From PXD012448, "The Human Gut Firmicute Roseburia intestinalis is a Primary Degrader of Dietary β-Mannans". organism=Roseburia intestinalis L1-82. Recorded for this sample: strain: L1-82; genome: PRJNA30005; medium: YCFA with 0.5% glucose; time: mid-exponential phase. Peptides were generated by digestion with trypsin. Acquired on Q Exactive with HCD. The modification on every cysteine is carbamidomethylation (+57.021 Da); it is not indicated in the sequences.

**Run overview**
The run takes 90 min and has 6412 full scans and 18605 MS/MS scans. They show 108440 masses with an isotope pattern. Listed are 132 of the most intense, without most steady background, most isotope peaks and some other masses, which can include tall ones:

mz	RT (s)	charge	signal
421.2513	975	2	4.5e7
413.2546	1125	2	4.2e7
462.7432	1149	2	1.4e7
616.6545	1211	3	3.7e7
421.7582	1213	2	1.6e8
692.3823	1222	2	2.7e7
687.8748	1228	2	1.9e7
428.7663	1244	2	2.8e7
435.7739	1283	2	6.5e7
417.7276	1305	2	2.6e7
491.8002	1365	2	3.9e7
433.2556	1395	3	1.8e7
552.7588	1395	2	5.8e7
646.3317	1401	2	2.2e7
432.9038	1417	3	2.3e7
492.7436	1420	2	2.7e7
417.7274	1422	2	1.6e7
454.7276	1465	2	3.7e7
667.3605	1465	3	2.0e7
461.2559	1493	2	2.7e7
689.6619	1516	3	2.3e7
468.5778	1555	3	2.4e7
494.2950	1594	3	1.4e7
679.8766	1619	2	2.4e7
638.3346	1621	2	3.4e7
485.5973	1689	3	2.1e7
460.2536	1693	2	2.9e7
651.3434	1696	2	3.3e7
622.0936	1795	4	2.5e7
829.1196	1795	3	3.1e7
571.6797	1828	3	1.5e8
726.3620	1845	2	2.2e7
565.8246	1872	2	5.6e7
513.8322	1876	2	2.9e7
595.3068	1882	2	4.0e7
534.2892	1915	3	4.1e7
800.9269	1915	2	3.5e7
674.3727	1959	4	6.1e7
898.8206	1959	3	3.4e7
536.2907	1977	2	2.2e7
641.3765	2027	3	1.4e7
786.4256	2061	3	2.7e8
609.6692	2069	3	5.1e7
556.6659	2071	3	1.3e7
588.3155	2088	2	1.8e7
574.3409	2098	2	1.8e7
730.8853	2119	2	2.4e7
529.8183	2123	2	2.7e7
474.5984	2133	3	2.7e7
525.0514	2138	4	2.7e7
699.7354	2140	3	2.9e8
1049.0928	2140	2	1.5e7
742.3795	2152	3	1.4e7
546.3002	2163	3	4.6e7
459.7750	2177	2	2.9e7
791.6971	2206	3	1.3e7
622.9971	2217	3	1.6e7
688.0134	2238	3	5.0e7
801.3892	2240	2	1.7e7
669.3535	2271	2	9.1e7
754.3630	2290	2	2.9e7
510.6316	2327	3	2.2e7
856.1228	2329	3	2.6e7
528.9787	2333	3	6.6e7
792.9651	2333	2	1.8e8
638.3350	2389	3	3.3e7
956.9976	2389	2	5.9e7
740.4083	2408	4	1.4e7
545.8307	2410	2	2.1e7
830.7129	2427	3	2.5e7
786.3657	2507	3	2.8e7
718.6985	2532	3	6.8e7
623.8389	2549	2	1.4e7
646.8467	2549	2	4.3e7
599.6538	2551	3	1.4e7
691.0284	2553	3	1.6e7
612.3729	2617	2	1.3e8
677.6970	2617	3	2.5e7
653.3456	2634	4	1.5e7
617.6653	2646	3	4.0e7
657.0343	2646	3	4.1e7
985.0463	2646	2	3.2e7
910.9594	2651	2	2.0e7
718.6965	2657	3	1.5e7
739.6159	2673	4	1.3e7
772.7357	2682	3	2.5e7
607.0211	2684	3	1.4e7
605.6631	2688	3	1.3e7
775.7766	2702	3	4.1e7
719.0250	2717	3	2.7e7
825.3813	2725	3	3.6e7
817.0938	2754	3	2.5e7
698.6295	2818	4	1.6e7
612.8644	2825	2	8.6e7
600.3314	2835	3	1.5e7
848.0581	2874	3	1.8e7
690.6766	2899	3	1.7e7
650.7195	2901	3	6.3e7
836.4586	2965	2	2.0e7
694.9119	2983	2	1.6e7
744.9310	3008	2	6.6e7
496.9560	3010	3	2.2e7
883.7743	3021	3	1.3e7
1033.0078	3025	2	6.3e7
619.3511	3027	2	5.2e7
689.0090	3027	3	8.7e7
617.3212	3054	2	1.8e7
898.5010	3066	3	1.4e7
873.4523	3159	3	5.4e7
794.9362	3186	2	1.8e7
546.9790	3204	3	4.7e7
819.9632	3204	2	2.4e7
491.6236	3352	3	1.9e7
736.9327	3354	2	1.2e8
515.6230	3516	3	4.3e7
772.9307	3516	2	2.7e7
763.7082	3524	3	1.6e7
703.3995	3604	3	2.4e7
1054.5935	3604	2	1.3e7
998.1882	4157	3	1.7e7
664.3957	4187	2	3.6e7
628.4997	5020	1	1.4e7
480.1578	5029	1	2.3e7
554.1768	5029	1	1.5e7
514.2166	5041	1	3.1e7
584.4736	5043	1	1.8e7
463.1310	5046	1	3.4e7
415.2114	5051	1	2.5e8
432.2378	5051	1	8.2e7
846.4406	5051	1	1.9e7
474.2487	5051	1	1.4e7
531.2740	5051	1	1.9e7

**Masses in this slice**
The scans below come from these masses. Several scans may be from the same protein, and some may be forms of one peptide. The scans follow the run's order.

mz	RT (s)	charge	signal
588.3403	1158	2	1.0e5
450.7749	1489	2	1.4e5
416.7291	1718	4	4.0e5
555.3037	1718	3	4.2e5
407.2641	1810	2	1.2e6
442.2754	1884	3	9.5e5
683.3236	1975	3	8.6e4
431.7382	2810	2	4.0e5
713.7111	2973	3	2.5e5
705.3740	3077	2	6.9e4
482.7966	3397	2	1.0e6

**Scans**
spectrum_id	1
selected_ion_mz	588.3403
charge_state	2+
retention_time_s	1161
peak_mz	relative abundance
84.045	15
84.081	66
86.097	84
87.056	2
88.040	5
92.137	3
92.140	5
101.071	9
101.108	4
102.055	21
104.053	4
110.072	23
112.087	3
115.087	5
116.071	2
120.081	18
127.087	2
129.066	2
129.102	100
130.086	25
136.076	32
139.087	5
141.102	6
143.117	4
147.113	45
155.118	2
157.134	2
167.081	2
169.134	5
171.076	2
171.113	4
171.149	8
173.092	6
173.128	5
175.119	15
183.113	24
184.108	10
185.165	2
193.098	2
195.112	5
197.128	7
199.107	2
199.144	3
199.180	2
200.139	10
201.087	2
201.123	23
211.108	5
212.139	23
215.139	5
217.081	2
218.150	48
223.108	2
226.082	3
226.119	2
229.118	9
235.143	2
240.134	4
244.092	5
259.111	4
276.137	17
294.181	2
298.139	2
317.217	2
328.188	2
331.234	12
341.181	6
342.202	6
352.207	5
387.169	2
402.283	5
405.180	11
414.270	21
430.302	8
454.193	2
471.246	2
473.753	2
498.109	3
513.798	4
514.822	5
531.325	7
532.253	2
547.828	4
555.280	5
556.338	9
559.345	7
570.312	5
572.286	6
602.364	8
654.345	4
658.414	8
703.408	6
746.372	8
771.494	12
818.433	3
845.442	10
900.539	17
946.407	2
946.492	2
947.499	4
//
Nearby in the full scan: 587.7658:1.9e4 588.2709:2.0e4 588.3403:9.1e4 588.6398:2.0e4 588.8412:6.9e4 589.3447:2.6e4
Shortlist:
* M[Oxidation]KELVEVIAK | 99%
Fragment annotation: y1 at 147.113; y2 at 218.150; y3 at 331.234; y4 at 430.302; y5 at 559.345; y6 at 658.414; y7 at 771.494; y8 at 900.539; y9++ at 514.822; b2 at 276.137; b3 at 405.180; b6 at 746.372; b7 at 845.442; y1-H2O at 129.102; y1-NH3 at 130.086; y2-H2O at 200.139; y2-NH3 at 201.123; b2-CH4SO at 212.139; b2-NH3 at 259.111; b3-CH4SO at 341.181; b3-H2O at 387.169; parent-CH4SO++ at 556.338; internal VEV at 328.188; internal ELV at 342.202; internal ELVE at 471.246; immonium E-H2O at 84.045; immonium K-NH3 at 84.081; immonium L/I at 86.097; immonium K at 101.108; immonium E at 102.055; immonium M at 104.053

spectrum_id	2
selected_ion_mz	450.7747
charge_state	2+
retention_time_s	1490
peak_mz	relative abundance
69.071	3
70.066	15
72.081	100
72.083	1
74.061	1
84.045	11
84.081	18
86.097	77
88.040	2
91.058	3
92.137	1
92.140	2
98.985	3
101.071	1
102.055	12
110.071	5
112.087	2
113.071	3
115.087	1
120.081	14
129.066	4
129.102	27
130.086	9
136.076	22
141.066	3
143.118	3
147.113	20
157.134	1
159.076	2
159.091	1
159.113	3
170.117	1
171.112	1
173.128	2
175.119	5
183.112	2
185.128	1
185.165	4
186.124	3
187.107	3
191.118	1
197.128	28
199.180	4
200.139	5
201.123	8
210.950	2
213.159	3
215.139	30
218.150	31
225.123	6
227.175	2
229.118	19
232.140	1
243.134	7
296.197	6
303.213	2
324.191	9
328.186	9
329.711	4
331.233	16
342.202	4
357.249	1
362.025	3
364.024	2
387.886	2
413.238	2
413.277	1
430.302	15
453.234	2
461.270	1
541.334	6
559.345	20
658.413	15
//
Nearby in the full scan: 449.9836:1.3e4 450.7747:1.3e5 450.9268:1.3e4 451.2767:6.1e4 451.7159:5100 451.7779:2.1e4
Compared with scan 1, the neutral mass is about 275.13 Da lighter. Shared peaks include scan 1's y1, y2, y3, y4, y5 and y6.
Shortlist:
* ELVEVIAK | 99%
Fragment annotation: y1 at 147.113; y2 at 218.150; y3 at 331.233; y4 at 430.302; y5 at 559.345; y6 at 658.413; y6++ at 329.711; b2 at 243.134; b3 at 342.202; y1-H2O at 129.102; y1-NH3 at 130.086; y2-H2O at 200.139; y2-NH3 at 201.123; y4-NH3 at 413.277; y5-H2O at 541.334; b2-H2O at 225.123; b3-H2O at 324.191; b4-H2O at 453.234; a1 at 102.055; a2 at 215.139; internal IA-CO at 157.134; internal IA at 185.128; internal LV-CO at 185.165; internal LV at 213.159; internal VE at 229.118; internal VEV at 328.186; internal EVIA at 413.238; immonium V at 72.081; immonium E-H2O at 84.045; immonium K-NH3 at 84.081; immonium L/I at 86.097

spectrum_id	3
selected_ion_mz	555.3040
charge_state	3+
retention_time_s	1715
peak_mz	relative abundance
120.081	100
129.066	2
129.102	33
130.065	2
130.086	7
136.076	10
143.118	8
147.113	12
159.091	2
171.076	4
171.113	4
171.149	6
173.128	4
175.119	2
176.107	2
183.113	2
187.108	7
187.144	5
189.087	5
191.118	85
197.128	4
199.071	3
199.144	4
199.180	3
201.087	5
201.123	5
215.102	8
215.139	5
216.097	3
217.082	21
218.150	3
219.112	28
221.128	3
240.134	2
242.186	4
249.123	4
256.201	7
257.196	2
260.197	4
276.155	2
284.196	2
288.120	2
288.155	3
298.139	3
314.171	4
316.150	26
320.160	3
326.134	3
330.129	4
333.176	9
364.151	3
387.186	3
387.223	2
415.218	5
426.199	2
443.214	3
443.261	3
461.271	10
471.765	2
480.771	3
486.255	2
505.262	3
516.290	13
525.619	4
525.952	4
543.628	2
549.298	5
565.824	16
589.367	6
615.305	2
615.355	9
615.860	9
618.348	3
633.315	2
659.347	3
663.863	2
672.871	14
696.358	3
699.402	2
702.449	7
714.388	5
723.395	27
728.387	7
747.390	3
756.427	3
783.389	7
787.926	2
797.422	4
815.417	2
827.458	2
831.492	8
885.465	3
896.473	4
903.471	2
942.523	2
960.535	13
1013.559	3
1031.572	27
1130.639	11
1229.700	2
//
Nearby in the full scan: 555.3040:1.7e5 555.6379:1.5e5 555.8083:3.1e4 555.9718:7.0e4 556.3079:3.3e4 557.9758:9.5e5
Shortlist:
* AFTDVVAEELKKGEK | 99%
Fragment annotation: y1 at 147.113; y2 at 276.155; y3 at 333.176; y4 at 461.271; y5 at 589.367; y6 at 702.449; y7 at 831.492; y8 at 960.535; y8++ at 480.771; y9 at 1031.572; y9++ at 516.290; y10 at 1130.639; y10++ at 565.824; y11 at 1229.700; y11++ at 615.355; y12++ at 672.871; y13++ at 723.395; b2 at 219.112; b3 at 320.160; y1-H2O at 129.102; y1-NH3 at 130.086; y3-NH3 at 316.150; y4-H2O at 443.261; y8-H2O at 942.523; y8-H2O++ at 471.765; y9-H2O at 1013.559; y12-H2O++ at 663.863; y13-H2O++ at 714.388; y14-H2O++ at 787.926; a2 at 191.118; parent-H2O+++ at 549.298; internal VA-CO at 143.118; internal VA at 171.113; internal VV-CO at 171.149; internal DV-CO at 187.108; internal TD-CO at 189.087; internal TD-H2O at 199.071; internal VV at 199.144; internal AE at 201.087; internal DV at 215.102; internal TD at 217.082; internal FT-CO at 221.128; internal LK at 242.186; internal FT at 249.123; internal KK at 257.196; internal DVV at 314.171; internal AEE at 330.129; internal FTD at 364.151; internal TDVV at 415.218; internal AEEL at 443.214; immonium F at 120.081; y11++ isotope at 615.860

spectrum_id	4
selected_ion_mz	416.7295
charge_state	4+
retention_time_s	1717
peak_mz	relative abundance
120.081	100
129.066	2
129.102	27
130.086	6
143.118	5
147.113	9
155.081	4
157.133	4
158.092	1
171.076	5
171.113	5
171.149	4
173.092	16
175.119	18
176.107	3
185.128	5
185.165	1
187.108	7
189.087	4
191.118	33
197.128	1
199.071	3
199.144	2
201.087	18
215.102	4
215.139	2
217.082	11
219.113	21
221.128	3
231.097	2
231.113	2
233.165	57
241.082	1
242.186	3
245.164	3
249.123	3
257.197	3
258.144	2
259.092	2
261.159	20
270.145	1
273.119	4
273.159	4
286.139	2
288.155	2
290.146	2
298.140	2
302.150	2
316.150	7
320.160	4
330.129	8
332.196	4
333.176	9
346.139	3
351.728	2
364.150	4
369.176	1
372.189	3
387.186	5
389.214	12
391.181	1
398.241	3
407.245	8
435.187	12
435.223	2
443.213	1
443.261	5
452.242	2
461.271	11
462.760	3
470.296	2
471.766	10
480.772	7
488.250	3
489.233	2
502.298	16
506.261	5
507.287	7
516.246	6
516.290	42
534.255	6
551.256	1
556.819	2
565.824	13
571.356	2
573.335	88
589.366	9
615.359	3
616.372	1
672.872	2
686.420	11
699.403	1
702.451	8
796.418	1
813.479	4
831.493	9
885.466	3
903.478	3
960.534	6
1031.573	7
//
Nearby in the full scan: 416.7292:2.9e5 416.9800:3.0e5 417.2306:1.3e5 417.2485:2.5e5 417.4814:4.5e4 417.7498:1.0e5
The same neutral mass as scan 3, at another charge and at about the same time. Shared peaks include that scan's y7, y8, y8++, y9, y9++, y10++, y11++ and y12++.
Shortlist:
* AFTDVVAEELKKGEK | 99%
Fragment annotation: y1 at 147.113; y3 at 333.176; y4 at 461.271; y5 at 589.366; y5+++ at 197.128; y6 at 702.451; y6++ at 351.728; y7 at 831.493; y8 at 960.534; y8++ at 480.772; y9 at 1031.573; y9++ at 516.290; y10++ at 565.824; y11++ at 615.359; y12++ at 672.872; b2 at 219.113; b3 at 320.160; b4 at 435.187; b5 at 534.255; y1-H2O at 129.102; y1-NH3 at 130.086; y2-H2O at 258.144; y3-NH3 at 316.150; y4-H2O at 443.261; y5-H2O at 571.356; y7-H2O at 813.479; y7-H2O++ at 407.245; y8-H2O++ at 471.766; y9-H2O++ at 507.287; y10-H2O++ at 556.819; b3-H2O at 302.150; b5-H2O at 516.246; a2 at 191.118; a5 at 506.261; internal VA-CO at 143.118; internal VA at 171.113; internal VV-CO at 171.149; internal AE-CO at 173.092; internal DV-CO at 187.108; internal TD-CO at 189.087; internal TD-H2O at 199.071; internal VV at 199.144; internal AE at 201.087; internal DV at 215.102; internal TD at 217.082; internal FT-CO at 221.128; internal EE-CO at 231.097; internal FT-H2O at 231.113; internal EE-H2O at 241.082; internal LK at 242.186; internal FT at 249.123; internal KK at 257.197; internal EE at 259.092; internal AEE at 330.129; internal FTD-H2O at 346.139; internal FTD at 364.150; internal AEEL at 443.213; immonium F at 120.081

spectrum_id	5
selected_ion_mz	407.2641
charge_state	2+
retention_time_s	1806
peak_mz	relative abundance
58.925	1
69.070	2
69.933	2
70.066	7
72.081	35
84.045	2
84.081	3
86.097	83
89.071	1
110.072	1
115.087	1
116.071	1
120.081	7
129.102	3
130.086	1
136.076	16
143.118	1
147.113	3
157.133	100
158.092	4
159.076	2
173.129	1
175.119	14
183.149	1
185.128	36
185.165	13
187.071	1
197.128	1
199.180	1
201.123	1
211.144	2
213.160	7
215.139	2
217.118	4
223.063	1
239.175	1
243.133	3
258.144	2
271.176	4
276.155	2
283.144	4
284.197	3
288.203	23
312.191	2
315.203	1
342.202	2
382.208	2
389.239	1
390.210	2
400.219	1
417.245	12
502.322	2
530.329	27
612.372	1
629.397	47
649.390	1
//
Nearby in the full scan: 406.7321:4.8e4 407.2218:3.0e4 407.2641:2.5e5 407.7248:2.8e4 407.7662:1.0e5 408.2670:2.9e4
Shortlist:
* AIVLELR | 98%
Fragment annotation: y1 at 175.119; y2 at 288.203; y3 at 417.245; y4 at 530.329; y5 at 629.397; y5++ at 315.203; b2 at 185.128; b3 at 284.197; y1-NH3 at 158.092; y2-NH3 at 271.176; y3-NH3 at 400.219; y5-NH3 at 612.372; a2 at 157.133; internal IV-CO at 185.165; internal IV at 213.160; internal LE-CO at 215.139; internal LE at 243.133; internal VLE at 342.202; immonium V at 72.081; immonium E-H2O at 84.045; immonium L/I at 86.097

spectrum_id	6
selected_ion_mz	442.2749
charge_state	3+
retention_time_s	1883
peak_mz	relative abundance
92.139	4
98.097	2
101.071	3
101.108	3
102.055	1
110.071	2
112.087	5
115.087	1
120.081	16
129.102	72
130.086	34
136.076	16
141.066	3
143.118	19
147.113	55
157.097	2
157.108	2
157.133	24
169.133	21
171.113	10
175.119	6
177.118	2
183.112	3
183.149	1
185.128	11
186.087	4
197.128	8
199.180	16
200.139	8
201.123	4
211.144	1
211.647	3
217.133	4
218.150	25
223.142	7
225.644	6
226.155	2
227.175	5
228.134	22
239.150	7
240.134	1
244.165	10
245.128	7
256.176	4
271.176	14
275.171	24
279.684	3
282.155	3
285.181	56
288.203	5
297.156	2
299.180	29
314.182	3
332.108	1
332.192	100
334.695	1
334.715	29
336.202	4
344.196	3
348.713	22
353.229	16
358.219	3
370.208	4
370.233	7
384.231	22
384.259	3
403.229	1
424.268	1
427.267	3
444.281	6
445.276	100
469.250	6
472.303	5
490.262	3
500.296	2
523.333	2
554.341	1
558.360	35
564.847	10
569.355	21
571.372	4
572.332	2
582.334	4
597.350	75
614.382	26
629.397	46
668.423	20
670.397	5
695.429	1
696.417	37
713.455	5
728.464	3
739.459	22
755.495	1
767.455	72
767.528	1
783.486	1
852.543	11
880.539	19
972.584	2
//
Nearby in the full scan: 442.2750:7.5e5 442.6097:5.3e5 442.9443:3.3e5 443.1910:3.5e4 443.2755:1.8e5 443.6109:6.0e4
Shortlist: unidentified

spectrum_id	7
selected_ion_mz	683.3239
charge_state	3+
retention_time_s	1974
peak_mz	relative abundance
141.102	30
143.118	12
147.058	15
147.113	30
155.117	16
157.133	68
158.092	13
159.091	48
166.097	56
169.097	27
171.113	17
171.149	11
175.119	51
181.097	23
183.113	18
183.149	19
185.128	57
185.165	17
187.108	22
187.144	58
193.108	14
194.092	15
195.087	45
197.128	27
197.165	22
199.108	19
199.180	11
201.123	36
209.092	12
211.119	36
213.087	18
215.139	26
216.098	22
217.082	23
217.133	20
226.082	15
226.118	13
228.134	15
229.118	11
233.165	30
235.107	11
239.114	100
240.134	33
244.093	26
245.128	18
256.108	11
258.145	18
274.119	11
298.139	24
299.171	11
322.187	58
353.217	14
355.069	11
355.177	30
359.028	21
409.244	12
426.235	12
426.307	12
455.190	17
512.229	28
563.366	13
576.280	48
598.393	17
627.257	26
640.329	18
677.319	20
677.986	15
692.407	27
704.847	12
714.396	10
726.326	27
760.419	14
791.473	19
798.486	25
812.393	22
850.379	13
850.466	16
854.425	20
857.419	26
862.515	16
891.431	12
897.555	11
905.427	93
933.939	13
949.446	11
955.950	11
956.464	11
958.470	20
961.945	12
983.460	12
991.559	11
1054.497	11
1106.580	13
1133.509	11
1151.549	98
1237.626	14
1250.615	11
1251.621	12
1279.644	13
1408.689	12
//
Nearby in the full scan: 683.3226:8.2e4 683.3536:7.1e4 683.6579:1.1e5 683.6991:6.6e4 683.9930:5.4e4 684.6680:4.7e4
Shortlist:
* ALVDCPDEVVVTETENEK with an M+1 precursor | 40%
* none of these | 60%
Fragment annotation: y1 at 147.113; y7 at 850.379; y8 at 949.446; b2 at 185.128; y2-H2O at 258.145; a2 at 157.133; parent-NH3+++ at 677.319

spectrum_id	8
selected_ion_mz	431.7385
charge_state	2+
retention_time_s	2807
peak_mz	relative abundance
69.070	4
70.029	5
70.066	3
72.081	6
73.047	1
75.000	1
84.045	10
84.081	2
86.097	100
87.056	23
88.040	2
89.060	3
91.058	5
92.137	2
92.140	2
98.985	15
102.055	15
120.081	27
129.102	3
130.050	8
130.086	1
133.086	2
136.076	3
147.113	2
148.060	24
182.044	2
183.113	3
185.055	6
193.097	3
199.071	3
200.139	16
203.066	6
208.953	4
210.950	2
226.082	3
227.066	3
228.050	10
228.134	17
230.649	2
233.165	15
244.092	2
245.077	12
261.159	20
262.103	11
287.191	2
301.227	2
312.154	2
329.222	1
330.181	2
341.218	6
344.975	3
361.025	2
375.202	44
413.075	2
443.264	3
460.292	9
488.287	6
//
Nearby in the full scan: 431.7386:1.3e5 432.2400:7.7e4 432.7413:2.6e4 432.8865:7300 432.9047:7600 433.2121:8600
Shortlist:
* FLNIINE | 45%
* FLNILNE | 45%
Leucine and isoleucine cannot be told apart here.
Fragment annotation under the best match: y1 at 148.060; y2 at 262.103; b2 at 261.159; b3 at 375.202; b4 at 488.287; y1-H2O at 130.050; y2-H2O at 244.092; y2-NH3 at 245.077; a2 at 233.165; a4 at 460.292; internal LN-CO at 200.139; internal LN at 228.134; internal LNI at 341.218; immonium E-H2O at 84.045; immonium L/I at 86.097; immonium N at 87.056; immonium E at 102.055; immonium F at 120.081

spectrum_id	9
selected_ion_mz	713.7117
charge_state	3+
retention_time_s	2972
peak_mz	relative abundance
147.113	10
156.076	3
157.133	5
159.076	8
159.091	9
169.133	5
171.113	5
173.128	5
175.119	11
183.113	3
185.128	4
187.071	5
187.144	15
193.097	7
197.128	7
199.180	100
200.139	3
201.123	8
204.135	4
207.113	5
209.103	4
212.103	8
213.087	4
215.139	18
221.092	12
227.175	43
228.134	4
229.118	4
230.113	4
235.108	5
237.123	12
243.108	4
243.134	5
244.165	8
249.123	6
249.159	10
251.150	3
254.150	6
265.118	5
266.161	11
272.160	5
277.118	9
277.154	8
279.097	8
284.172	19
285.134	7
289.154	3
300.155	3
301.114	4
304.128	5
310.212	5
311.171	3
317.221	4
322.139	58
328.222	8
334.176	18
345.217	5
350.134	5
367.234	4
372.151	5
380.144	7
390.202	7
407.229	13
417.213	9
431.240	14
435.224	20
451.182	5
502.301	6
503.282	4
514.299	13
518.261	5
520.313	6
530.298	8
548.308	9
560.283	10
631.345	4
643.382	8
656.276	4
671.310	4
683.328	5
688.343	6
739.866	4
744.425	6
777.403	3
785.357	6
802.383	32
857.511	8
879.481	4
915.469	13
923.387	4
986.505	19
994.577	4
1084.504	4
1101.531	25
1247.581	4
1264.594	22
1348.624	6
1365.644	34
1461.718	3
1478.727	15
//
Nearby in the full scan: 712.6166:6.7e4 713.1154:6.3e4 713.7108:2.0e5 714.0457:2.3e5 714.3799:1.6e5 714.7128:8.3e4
Shortlist:
* LLTGYLLTYDAINQEFHK | 99%
Fragment annotation: y1 at 147.113; y2 at 284.172; y3 at 431.240; y4 at 560.283; y5 at 688.343; y6 at 802.383; y7 at 915.469; y8 at 986.505; y9 at 1101.531; y10 at 1264.594; y11 at 1365.644; y11++ at 683.328; y12 at 1478.727; y12++ at 739.866; b2 at 227.175; b3 at 328.222; b5 at 548.308; y2-H2O at 266.161; y5-NH3 at 671.310; y6-NH3 at 785.357; y9-NH3 at 1084.504; y11-NH3 at 1348.624; b3-H2O at 310.212; b4-H2O at 367.234; b5-H2O at 530.298; b6-H2O at 643.382; b8-H2O at 857.511; a2 at 199.180; a5 at 520.313; internal AI-CO at 157.133; internal TG at 159.076; internal AI at 185.128; internal DA at 187.071; internal LT-CO at 187.144; internal GY-CO at 193.097; internal LT-H2O at 197.128; internal IN-CO at 200.139; internal LT at 215.139; internal GY at 221.092; internal IN at 228.134; internal TY-CO at 237.123; internal NQ at 243.108; internal EF-CO at 249.123; internal YL-CO at 249.159; internal LTG-H2O at 254.150; internal TY at 265.118; internal LTG at 272.160; internal EF at 277.118; internal YL at 277.154; internal YD at 279.097; internal FH at 285.134; internal DAI at 300.155; internal TGY-H2O at 304.128; internal TGY at 322.139; internal GYL at 334.176; internal YDA at 350.134; internal NQE at 372.151; internal TYD at 380.144; internal LTGY at 435.224; internal TYDA at 451.182

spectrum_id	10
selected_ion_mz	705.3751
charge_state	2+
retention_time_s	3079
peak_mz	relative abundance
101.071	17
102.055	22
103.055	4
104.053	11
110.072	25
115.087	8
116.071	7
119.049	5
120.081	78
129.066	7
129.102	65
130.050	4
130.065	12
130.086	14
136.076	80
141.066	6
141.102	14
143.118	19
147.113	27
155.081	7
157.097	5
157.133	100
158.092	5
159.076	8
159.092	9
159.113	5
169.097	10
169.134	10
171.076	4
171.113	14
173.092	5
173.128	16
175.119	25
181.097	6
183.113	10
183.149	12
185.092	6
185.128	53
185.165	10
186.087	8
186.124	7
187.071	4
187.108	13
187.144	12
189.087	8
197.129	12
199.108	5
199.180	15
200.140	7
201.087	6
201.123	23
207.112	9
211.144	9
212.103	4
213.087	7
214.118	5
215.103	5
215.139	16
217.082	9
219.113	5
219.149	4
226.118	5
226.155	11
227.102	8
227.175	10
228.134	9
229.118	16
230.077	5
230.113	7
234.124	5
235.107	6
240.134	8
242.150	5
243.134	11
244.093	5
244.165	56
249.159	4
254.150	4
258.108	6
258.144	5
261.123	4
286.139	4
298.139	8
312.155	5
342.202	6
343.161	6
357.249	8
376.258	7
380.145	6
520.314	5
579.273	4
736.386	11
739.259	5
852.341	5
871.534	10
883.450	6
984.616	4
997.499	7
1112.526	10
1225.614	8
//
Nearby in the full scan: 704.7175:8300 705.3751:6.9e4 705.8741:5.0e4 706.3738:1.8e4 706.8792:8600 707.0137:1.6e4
Shortlist:
* AILDNFSEYLPK | 99%
Fragment annotation: y1 at 147.113; y2 at 244.165; y3 at 357.249; y4 at 520.314; y6 at 736.386; y7 at 883.450; y8 at 997.499; y9 at 1112.526; y10 at 1225.614; b2 at 185.128; y1-H2O at 129.102; y1-NH3 at 130.086; y2-H2O at 226.155; a2 at 157.133; internal ILD at 342.202; internal LDN at 343.161; internal SEY at 380.145; immonium E at 102.055; immonium F at 120.081; immonium Y at 136.076

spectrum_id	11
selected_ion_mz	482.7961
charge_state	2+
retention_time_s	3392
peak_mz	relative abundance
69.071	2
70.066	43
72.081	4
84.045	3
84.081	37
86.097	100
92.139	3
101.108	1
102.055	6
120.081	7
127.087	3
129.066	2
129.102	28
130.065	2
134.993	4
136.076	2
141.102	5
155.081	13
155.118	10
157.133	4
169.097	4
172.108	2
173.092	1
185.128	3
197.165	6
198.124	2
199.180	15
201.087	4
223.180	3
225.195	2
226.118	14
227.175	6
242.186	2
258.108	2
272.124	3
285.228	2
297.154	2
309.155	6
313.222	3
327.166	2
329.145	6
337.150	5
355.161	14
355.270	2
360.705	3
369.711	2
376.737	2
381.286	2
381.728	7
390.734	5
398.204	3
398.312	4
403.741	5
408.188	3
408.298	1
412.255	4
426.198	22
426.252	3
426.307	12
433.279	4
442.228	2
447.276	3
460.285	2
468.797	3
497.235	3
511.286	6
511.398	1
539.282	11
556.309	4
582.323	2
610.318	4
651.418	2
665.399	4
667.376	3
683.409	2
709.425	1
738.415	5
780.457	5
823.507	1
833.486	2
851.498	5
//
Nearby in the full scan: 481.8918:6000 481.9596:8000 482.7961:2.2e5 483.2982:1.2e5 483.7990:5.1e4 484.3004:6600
Shortlist: no peptide assigned

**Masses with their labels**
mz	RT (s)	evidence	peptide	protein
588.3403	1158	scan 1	M[Oxidation]KELVEVIAK	khpA
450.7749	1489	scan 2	ELVEVIAK	khpA
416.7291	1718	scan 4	AFTDVVAEELKKGEK	hup
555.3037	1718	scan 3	AFTDVVAEELKKGEK	hup
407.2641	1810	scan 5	AIVLELR	khpA
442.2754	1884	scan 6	unassigned	-
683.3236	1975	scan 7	ALVDCPDEVVVTETENEK with an M+1 precursor (only a guess)	khpA, if the peptide is right
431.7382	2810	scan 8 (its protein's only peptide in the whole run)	FLNIINE (I or L uncertain)	rpe (rests on one peptide)
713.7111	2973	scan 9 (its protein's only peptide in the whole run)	LLTGYLLTYDAINQEFHK	moeZ (rests on one peptide)
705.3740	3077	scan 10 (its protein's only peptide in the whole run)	AILDNFSEYLPK	Class II glutamine amidotransferase (C7GGB3) (rests on one peptide)
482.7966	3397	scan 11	unassigned	-

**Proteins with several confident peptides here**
- Scans 1, 2 and 5: 3 peptides of RNA-binding protein KhpA (khpA, C7GEV5). These scans cover residues 1-10 and 29-35 of its 76 residues. Scan 7 may belong here too.